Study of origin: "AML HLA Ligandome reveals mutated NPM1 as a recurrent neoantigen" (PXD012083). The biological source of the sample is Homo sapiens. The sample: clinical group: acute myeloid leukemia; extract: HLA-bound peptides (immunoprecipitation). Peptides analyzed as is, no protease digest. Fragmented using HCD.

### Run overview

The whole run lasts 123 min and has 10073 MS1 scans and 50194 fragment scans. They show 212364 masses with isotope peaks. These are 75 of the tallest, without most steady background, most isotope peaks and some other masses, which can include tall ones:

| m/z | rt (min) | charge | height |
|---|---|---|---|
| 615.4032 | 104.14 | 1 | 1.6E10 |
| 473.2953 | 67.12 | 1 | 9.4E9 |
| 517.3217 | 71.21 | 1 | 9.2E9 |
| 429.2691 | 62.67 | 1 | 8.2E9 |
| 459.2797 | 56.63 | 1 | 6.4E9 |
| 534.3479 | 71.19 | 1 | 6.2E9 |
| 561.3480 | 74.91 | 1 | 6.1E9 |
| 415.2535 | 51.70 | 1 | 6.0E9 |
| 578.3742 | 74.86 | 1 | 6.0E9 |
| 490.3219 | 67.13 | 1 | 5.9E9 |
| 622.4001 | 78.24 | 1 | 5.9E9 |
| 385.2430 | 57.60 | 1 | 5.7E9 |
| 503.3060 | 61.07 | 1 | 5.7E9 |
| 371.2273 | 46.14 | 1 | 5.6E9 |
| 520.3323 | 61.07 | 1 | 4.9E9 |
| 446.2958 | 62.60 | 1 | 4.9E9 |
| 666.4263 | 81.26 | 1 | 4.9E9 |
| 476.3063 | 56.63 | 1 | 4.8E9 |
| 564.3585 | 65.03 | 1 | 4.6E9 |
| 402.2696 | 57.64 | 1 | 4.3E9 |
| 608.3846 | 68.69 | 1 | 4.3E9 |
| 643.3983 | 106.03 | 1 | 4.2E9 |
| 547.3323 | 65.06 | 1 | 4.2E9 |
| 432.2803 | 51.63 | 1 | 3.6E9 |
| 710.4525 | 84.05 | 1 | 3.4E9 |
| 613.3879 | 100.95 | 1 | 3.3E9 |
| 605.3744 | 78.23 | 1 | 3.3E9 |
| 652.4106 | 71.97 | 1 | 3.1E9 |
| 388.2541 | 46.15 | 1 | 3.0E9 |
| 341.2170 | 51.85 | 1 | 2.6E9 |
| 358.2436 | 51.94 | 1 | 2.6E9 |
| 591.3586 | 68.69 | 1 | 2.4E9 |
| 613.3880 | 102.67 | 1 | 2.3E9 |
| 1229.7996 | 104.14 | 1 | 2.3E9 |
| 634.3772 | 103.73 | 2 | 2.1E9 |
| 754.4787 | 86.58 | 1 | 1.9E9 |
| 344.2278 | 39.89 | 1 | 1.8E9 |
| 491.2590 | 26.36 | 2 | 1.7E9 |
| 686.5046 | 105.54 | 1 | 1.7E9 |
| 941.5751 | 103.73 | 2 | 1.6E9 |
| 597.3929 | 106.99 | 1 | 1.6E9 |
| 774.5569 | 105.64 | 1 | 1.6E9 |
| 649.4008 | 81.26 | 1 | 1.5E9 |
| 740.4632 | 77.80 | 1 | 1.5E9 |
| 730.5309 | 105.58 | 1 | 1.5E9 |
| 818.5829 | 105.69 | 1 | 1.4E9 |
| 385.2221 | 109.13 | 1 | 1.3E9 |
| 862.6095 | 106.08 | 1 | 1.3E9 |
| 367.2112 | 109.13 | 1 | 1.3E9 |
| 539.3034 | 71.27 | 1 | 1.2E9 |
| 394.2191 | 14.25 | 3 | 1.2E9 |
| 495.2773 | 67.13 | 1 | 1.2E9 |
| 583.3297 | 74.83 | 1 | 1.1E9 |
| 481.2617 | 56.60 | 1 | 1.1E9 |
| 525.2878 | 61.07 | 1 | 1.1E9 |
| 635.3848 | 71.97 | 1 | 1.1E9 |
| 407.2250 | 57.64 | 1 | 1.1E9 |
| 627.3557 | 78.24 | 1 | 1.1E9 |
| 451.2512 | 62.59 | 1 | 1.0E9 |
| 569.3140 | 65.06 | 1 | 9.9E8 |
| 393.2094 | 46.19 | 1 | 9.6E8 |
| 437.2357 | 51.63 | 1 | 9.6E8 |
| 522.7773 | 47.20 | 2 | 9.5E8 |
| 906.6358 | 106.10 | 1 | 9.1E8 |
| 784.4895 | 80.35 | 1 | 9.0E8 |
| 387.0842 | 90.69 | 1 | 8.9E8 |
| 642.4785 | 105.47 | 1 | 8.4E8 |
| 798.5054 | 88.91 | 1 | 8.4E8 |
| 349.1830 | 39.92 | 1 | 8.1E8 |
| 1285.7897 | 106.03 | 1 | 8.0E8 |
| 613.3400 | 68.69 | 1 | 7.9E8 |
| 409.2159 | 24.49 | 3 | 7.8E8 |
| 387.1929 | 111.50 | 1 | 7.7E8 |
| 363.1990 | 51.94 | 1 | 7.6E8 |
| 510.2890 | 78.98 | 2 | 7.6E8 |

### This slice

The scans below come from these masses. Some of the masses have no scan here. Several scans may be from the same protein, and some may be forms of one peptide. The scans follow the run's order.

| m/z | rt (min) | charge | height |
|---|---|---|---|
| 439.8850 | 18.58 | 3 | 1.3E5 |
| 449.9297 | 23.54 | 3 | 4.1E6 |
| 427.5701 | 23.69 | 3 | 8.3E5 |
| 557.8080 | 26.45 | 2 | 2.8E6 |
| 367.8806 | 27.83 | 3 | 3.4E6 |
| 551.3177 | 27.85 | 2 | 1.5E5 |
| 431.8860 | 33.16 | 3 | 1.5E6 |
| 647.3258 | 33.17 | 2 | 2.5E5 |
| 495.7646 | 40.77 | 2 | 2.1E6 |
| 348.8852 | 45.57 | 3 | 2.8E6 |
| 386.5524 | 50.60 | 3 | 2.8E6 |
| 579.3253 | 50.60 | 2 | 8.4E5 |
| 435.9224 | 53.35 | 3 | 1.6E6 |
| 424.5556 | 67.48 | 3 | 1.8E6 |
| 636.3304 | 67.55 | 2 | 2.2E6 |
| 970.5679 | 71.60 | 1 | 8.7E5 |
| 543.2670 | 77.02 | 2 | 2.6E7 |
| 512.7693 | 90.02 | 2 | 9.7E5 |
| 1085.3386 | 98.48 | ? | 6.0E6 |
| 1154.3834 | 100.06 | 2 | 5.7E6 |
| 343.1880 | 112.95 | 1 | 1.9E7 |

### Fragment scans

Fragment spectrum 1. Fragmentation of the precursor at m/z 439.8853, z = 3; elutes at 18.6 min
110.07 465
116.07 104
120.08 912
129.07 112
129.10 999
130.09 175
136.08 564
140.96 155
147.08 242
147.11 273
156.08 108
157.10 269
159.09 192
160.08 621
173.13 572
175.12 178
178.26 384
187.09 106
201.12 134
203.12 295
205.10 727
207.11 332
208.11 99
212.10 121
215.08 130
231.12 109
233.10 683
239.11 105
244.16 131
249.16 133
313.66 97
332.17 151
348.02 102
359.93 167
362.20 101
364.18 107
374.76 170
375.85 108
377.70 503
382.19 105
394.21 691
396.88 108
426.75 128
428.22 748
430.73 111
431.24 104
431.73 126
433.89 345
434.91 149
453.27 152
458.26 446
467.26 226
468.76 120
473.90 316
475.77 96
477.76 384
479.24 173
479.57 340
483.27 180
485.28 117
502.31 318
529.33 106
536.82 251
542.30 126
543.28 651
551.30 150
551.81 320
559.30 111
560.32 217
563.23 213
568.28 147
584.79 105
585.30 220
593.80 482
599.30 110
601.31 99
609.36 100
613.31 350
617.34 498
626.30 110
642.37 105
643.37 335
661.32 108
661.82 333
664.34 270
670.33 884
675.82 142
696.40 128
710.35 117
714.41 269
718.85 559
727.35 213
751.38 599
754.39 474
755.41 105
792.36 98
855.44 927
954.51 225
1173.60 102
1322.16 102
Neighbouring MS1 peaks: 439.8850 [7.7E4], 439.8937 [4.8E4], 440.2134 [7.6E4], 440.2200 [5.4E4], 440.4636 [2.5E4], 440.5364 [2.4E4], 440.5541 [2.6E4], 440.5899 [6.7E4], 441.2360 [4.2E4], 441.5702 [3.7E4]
Fragment annotation:
mz,ion
147.11,y1 +K
502.31,y4 +QAR
617.34,y5 +D
754.39,y6 +H
377.70,y6++
855.44,y7 +T
428.22,y7++
954.51,y8 +V
477.76,y8++
543.28,y9++ +M
593.80,y10++ +T
233.10,b2 +MT
129.10,y1-H2O
130.09,y1-NH3
485.28,y4-NH3
468.76,y8-H2O++
215.08,b2-H2O
205.10,a2
110.07,H immonium
Best candidate: MTMVTHDQARK (99%)
From: Tax1-binding protein 3 (TAX1BP3, O14907)

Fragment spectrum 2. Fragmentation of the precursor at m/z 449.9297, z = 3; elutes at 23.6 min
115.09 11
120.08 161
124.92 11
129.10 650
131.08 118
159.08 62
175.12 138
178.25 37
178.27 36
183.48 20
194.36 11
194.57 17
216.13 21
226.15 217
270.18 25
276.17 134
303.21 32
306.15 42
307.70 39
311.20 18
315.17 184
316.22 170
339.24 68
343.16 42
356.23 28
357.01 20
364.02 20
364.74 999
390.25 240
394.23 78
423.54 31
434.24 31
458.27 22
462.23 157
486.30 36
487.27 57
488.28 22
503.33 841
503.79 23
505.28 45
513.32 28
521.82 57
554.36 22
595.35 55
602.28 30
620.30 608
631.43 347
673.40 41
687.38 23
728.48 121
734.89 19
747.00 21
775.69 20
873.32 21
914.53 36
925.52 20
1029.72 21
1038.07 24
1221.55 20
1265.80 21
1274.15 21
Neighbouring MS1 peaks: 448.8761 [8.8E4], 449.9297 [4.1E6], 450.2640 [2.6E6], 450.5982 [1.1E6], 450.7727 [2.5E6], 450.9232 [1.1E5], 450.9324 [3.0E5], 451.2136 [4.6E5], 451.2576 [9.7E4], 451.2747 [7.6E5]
Fragment annotation:
mz,ion
175.12,y1 +R
303.21,y2 +K
390.25,y3 +S
503.33,y4 +I
631.43,y5 +K
316.22,y5++
728.48,y6 +P
364.74,y6++
521.82,y9++ +KAD
595.35,y10++ +F
159.08,b2 +SA
306.15,b3 +F
434.24,b4 +K
505.28,b5 +A
620.30,b6 +D
486.30,y4-NH3
307.70,y5-NH3++
356.23,y6-NH3++
513.32,y9-NH3++
487.27,b5-H2O
602.28,b6-H2O
131.08,a2
216.13,internal SK
226.15,internal PK
276.17,internal FK
315.17,internal KAD
339.24,internal PKI
462.23,internal FKAD
554.36,internal PKISK
120.08,F immonium
Best candidate: SAFKADPKISKR (99%)
From: Coiled-coil domain-containing protein 77 (CCDC77, Q9BR77)

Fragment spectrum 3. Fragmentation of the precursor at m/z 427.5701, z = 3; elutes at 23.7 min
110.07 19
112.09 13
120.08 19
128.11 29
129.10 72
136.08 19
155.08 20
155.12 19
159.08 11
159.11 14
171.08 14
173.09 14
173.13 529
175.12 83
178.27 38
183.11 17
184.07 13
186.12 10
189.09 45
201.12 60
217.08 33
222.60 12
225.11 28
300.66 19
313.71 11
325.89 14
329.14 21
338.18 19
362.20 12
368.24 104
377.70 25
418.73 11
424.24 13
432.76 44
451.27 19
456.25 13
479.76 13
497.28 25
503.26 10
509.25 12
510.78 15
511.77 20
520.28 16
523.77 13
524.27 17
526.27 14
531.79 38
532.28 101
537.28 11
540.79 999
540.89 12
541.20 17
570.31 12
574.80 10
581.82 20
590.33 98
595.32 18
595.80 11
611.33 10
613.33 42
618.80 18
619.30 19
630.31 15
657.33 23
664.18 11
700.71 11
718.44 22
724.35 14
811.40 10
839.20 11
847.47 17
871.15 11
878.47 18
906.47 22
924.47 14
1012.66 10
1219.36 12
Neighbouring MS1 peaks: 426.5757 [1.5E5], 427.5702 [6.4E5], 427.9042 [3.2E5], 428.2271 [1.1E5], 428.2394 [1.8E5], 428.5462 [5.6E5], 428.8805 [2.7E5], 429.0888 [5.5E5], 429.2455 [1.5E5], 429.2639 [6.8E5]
Fragment annotation:
mz,ion
175.12,y1 +R
338.18,y2 +Y
451.27,y3 +I
368.24,y5++ +KR
432.76,y6++ +E
497.28,y7++ +E
540.79,y8++ +S
590.33,y9++ +V
201.12,b2 +TV
718.44,y5-NH3
424.24,y6-NH3++
531.79,y8-H2O++
532.28,y8-NH3++
183.11,b2-H2O
173.13,a2
189.09,internal SE-CO
217.08,internal SE
112.09,R-NH3 immonium
136.08,Y immonium
Best candidate: TVSEEKRIYR (99%)
From: 2-oxoglutarate and iron-dependent oxygenase domain-containing protein 2 (OGFOD2, Q6N063)

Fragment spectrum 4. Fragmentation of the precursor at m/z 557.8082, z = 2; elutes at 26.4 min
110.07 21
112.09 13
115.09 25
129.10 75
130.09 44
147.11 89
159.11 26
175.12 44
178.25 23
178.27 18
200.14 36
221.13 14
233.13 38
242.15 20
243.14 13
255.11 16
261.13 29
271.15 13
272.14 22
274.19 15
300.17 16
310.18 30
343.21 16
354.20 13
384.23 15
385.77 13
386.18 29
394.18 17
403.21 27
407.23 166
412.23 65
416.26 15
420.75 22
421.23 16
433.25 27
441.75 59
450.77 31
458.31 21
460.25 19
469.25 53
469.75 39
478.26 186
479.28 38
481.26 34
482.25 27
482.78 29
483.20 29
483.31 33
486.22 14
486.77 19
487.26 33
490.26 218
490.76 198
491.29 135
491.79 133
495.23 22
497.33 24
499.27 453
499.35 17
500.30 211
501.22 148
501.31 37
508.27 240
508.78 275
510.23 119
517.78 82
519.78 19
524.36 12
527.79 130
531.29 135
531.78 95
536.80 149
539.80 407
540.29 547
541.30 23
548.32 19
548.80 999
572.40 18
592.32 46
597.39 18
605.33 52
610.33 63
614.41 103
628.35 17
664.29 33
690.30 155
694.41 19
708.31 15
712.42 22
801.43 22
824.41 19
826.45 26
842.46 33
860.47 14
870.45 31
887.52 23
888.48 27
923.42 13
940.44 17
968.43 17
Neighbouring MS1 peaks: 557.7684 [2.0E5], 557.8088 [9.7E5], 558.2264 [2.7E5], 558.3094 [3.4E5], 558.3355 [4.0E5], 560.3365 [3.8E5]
Fragment annotation: none made
Best candidate: none found

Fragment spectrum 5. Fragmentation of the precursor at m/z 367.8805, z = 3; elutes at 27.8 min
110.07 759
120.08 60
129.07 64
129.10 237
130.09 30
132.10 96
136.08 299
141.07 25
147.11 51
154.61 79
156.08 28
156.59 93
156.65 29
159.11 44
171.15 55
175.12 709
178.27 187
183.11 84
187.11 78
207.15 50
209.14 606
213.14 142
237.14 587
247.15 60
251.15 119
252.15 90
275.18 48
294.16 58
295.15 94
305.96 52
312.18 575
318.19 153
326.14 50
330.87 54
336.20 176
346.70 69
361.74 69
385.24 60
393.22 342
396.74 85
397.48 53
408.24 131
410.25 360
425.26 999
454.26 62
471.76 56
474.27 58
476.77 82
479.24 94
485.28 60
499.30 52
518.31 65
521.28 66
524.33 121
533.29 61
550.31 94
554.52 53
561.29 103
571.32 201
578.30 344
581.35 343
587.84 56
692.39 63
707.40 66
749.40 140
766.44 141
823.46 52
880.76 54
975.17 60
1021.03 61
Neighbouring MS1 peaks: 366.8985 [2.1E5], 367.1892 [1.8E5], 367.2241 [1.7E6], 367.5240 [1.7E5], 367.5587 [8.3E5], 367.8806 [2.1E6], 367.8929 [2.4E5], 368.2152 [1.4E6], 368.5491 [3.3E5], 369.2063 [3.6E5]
Fragment annotation:
mz,ion
175.12,y1 +R
312.18,y2 +H
156.59,y2++
425.26,y3 +L
213.14,y3++
524.33,y4 +V
581.35,y5 +G
766.44,y7 +GQ
237.14,b2 +HV
336.20,b3 +V
393.22,b4 +G
521.28,b5 +Q
578.30,b6 +G
295.15,y2-NH3
408.24,y3-NH3
692.39,y6-NH3
346.70,y6-NH3++
749.40,y7-NH3
318.19,b3-H2O
561.29,b6-NH3
209.14,a2
550.31,a6
251.15,internal LH
110.07,H immonium
Best candidate: HVVGQGVLHR (99%)
From: 2-oxoglutarate and iron-dependent oxygenase domain-containing protein 2 (OGFOD2, Q6N063)

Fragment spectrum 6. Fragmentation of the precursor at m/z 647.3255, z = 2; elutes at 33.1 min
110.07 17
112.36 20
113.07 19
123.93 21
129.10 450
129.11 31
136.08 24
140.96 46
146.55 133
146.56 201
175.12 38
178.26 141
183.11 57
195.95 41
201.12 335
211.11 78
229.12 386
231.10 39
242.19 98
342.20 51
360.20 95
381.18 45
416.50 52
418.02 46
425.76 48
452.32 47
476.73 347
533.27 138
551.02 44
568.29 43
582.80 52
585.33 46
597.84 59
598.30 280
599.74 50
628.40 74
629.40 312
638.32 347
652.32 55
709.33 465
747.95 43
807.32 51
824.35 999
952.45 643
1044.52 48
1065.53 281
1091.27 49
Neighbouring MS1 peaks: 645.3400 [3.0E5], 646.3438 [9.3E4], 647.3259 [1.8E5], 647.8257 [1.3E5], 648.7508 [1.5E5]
Fragment annotation:
mz,ion
175.12,y1 +R
360.20,y3 +NA
709.33,y6 +GYE
824.35,y7 +D
952.45,y8 +K
476.73,y8++
1065.53,y9 +I
533.27,y9++
582.80,y10++ +V
229.12,b2 +EV
342.20,b3 +I
585.33,b5 +KD
807.32,y7-NH3
211.11,b2-H2O
568.29,b5-NH3
201.12,a2
638.32,prec-H2O++
242.19,internal IK
129.11,R immonium
136.08,Y immonium
Best candidate: EVIKDGYENAR (99%)
From: [Pyruvate dehydrogenase (acetyl-transferring)] kinase isozyme 1, mitochondrial (PDK1, Q15118)

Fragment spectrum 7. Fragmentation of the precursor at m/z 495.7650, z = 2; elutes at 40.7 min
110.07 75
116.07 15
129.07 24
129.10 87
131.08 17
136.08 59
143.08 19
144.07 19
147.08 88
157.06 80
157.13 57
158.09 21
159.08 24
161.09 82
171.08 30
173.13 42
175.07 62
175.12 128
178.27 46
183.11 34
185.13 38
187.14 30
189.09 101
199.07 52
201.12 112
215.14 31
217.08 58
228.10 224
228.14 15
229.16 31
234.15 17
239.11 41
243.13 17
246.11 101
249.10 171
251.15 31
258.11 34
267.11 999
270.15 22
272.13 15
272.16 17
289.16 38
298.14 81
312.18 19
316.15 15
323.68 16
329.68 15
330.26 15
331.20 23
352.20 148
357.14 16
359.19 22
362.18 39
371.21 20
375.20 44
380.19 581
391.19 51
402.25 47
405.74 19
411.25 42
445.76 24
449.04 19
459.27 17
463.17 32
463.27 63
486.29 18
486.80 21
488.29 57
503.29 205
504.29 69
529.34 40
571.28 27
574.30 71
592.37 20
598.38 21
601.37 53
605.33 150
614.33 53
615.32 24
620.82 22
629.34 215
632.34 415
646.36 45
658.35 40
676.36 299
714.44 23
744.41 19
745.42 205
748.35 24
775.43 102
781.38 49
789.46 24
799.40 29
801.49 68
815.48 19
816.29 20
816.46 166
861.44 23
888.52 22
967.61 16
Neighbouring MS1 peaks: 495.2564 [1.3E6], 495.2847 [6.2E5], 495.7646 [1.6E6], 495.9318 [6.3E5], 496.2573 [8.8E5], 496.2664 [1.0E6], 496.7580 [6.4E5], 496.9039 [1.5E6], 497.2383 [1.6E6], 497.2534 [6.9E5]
Fragment annotation:
mz,ion
175.12,y1 +R
289.16,y2 +N
402.25,y3 +I
503.29,y4 +T
632.34,y5 +E
745.42,y6 +L
816.46,y7 +A
175.07,b2 +SS
246.11,b3 +A
359.19,b4 +L
158.09,y1-NH3
272.13,y2-NH3
614.33,y5-H2O
157.06,b2-H2O
228.10,b3-H2O
147.08,a2
331.20,a4
272.16,internal SAL
Best candidate: SSALETINR (99%)
From: SRR1-like protein (SRRD, Q9UH36)

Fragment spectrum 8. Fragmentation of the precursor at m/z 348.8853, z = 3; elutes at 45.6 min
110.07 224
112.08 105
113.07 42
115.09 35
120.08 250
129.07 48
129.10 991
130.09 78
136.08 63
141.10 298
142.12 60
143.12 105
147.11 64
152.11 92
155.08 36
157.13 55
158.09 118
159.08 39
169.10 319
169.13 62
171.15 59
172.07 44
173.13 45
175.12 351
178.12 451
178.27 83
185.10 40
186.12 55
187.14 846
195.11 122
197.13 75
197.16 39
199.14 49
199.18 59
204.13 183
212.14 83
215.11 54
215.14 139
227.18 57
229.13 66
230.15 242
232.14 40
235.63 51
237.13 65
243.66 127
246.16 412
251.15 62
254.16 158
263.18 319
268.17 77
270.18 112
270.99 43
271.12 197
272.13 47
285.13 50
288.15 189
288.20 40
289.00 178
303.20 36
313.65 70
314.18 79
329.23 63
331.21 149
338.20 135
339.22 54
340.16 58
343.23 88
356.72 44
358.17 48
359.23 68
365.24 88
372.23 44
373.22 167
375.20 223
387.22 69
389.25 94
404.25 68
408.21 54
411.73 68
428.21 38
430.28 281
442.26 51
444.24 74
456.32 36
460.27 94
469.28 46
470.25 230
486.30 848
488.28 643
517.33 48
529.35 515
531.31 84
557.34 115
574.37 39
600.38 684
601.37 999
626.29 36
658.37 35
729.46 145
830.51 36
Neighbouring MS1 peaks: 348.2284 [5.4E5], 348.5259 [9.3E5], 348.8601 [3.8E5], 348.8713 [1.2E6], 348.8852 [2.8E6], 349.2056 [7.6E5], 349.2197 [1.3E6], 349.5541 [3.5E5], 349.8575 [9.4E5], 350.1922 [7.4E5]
Fragment annotation:
mz,ion
175.12,y1 +R
246.16,y2 +A
375.20,y3 +E
488.28,y4 +I
601.37,y5 +I
729.46,y6 +K
365.24,y6++
830.51,y7 +T
215.14,b2 +TL
158.09,y1-NH3
229.13,y2-NH3
358.17,y3-NH3
356.72,y6-NH3++
197.13,b2-H2O
270.18,b5-H2O++
187.14,a2
343.23,internal LTK
456.32,internal LTKI
Best candidate: TLTKIIEAR (99%)
From: Proteasome subunit beta type-1 (PSMB1, P20618)

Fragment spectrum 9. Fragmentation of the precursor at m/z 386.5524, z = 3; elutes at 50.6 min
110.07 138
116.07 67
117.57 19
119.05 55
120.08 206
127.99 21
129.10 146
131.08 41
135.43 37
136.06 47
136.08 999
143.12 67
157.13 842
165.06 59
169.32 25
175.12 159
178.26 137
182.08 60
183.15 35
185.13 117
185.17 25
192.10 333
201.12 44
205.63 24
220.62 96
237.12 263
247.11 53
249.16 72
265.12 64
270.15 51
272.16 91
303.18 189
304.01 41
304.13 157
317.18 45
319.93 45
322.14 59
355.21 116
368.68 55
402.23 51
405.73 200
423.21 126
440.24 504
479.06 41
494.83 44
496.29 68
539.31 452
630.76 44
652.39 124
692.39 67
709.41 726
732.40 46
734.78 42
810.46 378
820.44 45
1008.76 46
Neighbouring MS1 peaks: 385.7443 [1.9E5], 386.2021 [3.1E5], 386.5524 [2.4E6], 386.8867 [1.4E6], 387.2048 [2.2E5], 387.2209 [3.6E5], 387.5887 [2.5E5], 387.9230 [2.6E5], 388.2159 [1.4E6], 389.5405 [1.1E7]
Fragment annotation:
mz,ion
175.12,y1 +R
303.18,y2 +Q
440.24,y3 +H
220.62,y3++
539.31,y4 +V
270.15,y4++
652.39,y5 +L
709.41,y6 +G
355.21,y6++
810.46,y7 +T
405.73,y7++
185.13,b2 +AL
423.21,y3-NH3
692.39,y6-NH3
157.13,a2
237.12,internal YT-CO
247.11,internal YT-H2O
265.12,internal YT
272.16,internal TGL
304.13,internal YTG-H2O
322.14,internal YTG
110.07,H immonium
136.08,Y immonium
Best candidate: ALYTGLVHQR (99%)
From: GPI alpha-1,2-mannosyltransferase 3 (PIGB, Q92521)

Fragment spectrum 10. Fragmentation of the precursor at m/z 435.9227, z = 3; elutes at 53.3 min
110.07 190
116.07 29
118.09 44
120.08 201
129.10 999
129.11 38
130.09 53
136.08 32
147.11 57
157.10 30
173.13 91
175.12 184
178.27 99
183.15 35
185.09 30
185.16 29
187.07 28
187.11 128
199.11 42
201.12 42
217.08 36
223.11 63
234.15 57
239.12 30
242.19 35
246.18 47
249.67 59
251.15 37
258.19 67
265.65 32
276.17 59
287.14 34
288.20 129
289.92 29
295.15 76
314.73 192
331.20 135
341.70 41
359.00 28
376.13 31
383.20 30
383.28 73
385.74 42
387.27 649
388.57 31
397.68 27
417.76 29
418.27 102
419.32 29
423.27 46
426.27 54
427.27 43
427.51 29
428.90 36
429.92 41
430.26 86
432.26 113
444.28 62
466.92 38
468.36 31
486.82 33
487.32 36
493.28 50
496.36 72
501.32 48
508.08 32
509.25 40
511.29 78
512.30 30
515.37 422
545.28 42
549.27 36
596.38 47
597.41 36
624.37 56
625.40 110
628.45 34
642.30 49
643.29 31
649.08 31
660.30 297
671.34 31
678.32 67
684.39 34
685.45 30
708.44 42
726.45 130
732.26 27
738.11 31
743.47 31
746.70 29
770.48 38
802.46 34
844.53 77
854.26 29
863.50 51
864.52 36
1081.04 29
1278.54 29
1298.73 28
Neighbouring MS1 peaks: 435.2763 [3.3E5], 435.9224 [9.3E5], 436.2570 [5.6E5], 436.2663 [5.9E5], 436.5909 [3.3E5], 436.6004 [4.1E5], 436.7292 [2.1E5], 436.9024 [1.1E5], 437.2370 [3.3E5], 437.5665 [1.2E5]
Fragment annotation:
mz,ion
175.12,y1 +R
288.20,y2 +L
387.27,y3 +V
515.37,y4 +K
258.19,y4++
628.45,y5 +I
314.73,y5++
743.47,y6 +D
844.53,y7 +T
486.82,y8++ +K
187.07,b2 +EG
678.32,b6
249.67,y4-NH3++
726.45,y6-NH3
223.11,b4-NH3++
545.28,b5-H2O
660.30,b6-H2O
429.92,prec-H2O+++
120.08,F immonium
129.11,R immonium
487.32,y8++ 13C
Best candidate: EGFKTDIKVLR (99%)
From: Coiled-coil domain-containing protein 77 (CCDC77, Q9BR77)

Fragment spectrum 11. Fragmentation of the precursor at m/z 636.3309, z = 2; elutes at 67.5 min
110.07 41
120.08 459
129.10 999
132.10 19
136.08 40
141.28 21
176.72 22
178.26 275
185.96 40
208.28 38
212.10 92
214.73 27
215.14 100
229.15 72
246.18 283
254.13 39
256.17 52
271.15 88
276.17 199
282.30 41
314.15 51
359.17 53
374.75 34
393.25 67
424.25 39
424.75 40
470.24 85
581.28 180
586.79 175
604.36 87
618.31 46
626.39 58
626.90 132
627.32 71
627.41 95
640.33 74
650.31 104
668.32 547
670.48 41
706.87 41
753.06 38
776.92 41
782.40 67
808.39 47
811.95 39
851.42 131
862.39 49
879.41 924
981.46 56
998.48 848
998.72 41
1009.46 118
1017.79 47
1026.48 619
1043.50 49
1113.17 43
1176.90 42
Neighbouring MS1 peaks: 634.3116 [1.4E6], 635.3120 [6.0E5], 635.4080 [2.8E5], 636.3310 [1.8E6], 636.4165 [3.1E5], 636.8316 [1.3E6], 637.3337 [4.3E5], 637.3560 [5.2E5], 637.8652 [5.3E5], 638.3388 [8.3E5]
Fragment annotation:
mz,ion
246.18,y2 +KV
393.25,y3 +F
271.15,b2 +NR
581.28,b4 +YF
668.32,b5 +S
879.41,b7 +PN
1026.48,b8 +F
229.15,y2-NH3
254.13,b2-NH3
650.31,b5-H2O
862.39,b7-NH3
1009.46,b8-NH3
851.42,a7
998.48,a8
627.32,prec-H2O++
212.10,internal PN
276.17,internal FK
120.08,F immonium
136.08,Y immonium
Best candidate: NRYFSPNFKV (99%)
From: Phosphatidylinositol 3,4,5-trisphosphate 3-phosphatase and dual-specificity protein phosphatase PTEN (PTEN, P60484)

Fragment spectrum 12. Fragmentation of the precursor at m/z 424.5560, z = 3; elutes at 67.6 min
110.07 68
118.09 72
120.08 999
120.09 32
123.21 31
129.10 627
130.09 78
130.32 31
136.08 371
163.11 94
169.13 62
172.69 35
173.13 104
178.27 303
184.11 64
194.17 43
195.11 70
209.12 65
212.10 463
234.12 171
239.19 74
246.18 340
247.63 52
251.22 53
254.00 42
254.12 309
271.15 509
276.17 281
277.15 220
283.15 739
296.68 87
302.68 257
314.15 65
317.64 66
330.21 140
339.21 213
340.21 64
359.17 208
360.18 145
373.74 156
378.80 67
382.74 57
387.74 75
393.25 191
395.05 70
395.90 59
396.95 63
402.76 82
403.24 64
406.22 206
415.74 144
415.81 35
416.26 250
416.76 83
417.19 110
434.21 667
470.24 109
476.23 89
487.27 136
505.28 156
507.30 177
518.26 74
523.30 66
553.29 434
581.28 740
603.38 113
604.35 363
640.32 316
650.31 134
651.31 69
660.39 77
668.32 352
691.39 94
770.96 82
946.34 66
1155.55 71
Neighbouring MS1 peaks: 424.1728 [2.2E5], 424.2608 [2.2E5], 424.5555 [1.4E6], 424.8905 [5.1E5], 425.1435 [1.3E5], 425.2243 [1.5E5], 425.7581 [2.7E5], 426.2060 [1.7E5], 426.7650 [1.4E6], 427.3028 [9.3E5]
The same neutral mass as scan 11, in a different charge state and at about the same time. Shared peaks include that scan's b2, b4, b5, y2 and y3.
Fragment annotation:
mz,ion
118.09,y1 +V
246.18,y2 +K
393.25,y3 +F
507.30,y4 +N
604.35,y5 +P
302.68,y5++
691.39,y6 +S
271.15,b2 +NR
434.21,b3 +Y
581.28,b4 +F
668.32,b5 +S
254.12,b2-NH3
417.19,b3-NH3
650.31,b5-H2O
406.22,a3
553.29,a4
640.32,a5
184.11,internal PN-CO
212.10,internal PN
276.17,internal FK
359.17,internal PNF
487.27,internal PNFK
120.08,F immonium
136.08,Y immonium
Best candidate: NRYFSPNFKV (99%)
From: Phosphatidylinositol 3,4,5-trisphosphate 3-phosphatase and dual-specificity protein phosphatase PTEN (PTEN, P60484)

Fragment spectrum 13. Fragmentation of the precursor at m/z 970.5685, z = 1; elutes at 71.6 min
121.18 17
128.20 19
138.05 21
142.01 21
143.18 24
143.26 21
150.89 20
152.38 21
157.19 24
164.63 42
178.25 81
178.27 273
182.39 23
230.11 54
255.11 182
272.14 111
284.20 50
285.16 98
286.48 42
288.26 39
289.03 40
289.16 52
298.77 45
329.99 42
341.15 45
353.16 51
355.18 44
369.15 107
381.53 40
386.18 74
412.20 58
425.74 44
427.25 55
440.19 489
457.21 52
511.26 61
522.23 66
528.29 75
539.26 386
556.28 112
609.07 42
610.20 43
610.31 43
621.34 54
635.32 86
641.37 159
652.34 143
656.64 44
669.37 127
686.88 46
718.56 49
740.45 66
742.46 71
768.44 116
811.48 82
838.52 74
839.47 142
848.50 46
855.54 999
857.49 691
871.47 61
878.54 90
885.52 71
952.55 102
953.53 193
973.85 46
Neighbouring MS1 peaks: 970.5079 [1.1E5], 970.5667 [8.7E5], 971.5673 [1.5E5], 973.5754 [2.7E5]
Fragment annotation:
mz,ion
855.54,y8
272.14,b2 +DR
386.18,b3 +N
457.21,b4 +A
556.28,b5 +V
669.37,b6 +I
768.44,b7 +V
839.47,b8 +A
284.20,y3-H2O
838.52,y8-NH3
440.19,b4-NH3
539.26,b5-NH3
652.34,b6-NH3
528.29,a5
641.37,a6
811.48,a8
952.55,prec-H2O
953.53,prec-NH3
285.16,internal NAV
Best candidate: DRNAVIVAL (99%)
From: Ubiquitin-conjugating enzyme E2 K (UBE2K, P61086)

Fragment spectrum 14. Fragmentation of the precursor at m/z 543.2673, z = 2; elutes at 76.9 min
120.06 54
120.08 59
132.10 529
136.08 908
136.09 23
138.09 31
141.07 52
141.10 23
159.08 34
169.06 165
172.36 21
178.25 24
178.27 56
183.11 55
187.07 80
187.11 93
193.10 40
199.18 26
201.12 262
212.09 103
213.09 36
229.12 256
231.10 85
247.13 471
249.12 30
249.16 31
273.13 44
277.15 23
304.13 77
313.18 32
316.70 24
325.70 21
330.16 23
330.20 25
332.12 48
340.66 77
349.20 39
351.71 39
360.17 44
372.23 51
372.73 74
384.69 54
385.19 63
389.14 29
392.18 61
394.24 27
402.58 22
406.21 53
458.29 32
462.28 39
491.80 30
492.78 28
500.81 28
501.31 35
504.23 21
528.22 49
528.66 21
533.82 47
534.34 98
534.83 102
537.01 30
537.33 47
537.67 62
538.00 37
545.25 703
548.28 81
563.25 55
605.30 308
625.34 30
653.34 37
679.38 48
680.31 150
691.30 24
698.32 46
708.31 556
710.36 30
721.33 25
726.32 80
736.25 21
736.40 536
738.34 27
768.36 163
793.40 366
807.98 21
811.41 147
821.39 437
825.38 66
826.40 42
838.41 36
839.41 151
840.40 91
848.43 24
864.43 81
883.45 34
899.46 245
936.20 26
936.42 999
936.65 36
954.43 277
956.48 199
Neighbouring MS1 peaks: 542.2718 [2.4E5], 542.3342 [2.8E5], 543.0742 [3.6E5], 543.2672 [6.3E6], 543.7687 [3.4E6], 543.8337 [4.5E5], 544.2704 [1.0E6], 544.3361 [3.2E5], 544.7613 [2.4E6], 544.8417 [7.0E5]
Fragment annotation:
mz,ion
132.10,y1 +L
247.13,y2 +D
679.38,y5 +RYL
736.40,y6 +G
899.46,y7 +Y
956.48,y8 +G
187.07,b2 +EG
563.25,b5 +YGR
726.32,b6 +Y
839.41,b7 +L
954.43,b8 +D
229.12,y2-H2O
169.06,b2-H2O
332.12,b3-H2O
389.14,b4-H2O
545.25,b5-H2O
273.13,b5-H2O++
708.31,b6-H2O
821.39,b7-H2O
936.42,b8-H2O
159.08,a2
698.32,a6
811.41,a7
249.16,internal YL-CO
277.15,internal YL
392.18,internal YLD
548.28,internal RYLD
136.08,Y immonium
Best candidate: EGYGRYLDL (99%)
From: Splicing factor 3A subunit 3 (SF3A3, Q12874)

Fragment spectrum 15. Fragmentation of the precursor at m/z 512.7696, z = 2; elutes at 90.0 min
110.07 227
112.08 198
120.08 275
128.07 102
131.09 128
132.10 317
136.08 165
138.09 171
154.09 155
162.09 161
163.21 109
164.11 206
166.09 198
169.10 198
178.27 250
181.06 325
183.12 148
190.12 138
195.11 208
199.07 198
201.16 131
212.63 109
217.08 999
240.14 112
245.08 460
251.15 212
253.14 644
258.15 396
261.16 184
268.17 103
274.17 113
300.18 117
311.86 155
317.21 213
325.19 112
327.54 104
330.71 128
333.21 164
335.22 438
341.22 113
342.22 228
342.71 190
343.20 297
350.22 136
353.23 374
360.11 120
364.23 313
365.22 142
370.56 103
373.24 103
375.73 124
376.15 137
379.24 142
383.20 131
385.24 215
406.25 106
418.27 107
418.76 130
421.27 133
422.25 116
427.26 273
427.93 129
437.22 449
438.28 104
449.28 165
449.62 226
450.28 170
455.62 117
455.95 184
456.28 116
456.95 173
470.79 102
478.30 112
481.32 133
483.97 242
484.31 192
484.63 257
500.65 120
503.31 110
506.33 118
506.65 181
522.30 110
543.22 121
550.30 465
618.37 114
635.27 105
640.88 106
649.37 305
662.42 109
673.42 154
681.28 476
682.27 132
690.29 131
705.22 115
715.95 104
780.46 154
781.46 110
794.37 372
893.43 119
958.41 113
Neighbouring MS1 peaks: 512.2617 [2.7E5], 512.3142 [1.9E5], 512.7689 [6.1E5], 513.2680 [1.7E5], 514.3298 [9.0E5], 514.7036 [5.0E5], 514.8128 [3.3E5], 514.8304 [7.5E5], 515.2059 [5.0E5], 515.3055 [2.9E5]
Fragment annotation:
mz,ion
132.10,y1 +L
481.32,y4 +HLV
780.46,y7 +DAL
245.08,b2 +DE
360.11,b3 +D
681.28,b6 +ALH
794.37,b7 +L
893.43,b8 +V
217.08,a2
110.07,H immonium
Best candidate: DEDALHLVL (98%)
From: Sialidase-3 (NEU3, Q9UQ49)

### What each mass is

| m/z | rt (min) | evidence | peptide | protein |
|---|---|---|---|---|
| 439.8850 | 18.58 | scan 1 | MTMVTHDQARK | TAX1BP3 |
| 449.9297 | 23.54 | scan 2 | SAFKADPKISKR | CCDC77 |
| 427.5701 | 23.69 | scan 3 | TVSEEKRIYR | OGFOD2 |
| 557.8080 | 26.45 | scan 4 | unassigned | - |
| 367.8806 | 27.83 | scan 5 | HVVGQGVLHR | OGFOD2 |
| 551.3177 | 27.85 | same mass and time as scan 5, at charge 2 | HVVGQGVLHR | OGFOD2 |
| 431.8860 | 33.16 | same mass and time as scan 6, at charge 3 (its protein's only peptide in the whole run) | EVIKDGYENAR | PDK1 (rests on one peptide) |
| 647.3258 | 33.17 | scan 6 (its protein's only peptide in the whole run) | EVIKDGYENAR | PDK1 (rests on one peptide) |
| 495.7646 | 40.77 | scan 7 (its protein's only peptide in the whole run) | SSALETINR | SRRD (rests on one peptide) |
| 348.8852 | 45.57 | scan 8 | TLTKIIEAR | PSMB1 |
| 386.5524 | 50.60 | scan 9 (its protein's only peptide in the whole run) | ALYTGLVHQR | PIGB (rests on one peptide) |
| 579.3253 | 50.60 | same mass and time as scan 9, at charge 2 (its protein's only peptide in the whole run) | ALYTGLVHQR | PIGB (rests on one peptide) |
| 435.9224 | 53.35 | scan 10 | EGFKTDIKVLR | CCDC77 |
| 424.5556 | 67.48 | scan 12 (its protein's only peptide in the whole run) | NRYFSPNFKV | PTEN (rests on one peptide) |
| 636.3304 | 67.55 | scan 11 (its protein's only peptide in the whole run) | NRYFSPNFKV | PTEN (rests on one peptide) |
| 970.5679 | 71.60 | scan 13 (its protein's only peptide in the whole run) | DRNAVIVAL | UBE2K (rests on one peptide) |
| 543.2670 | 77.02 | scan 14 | EGYGRYLDL | SF3A3 |
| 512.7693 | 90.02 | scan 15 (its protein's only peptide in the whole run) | DEDALHLVL | NEU3 (rests on one peptide) |
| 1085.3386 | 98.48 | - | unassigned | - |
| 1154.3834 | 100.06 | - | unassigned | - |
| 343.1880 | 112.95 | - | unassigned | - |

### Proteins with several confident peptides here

- Scans 2 and 10: 2 peptides of Coiled-coil domain-containing protein 77 (CCDC77, Q9BR77). These scans cover residues 190-201 and 418-428 of its 488 residues.
- Scans 3 and 5: 2 peptides of 2-oxoglutarate and iron-dependent oxygenase domain-containing protein 2 (OGFOD2, Q6N063). These scans cover residues 132-141 and 276-285 of its 350 residues.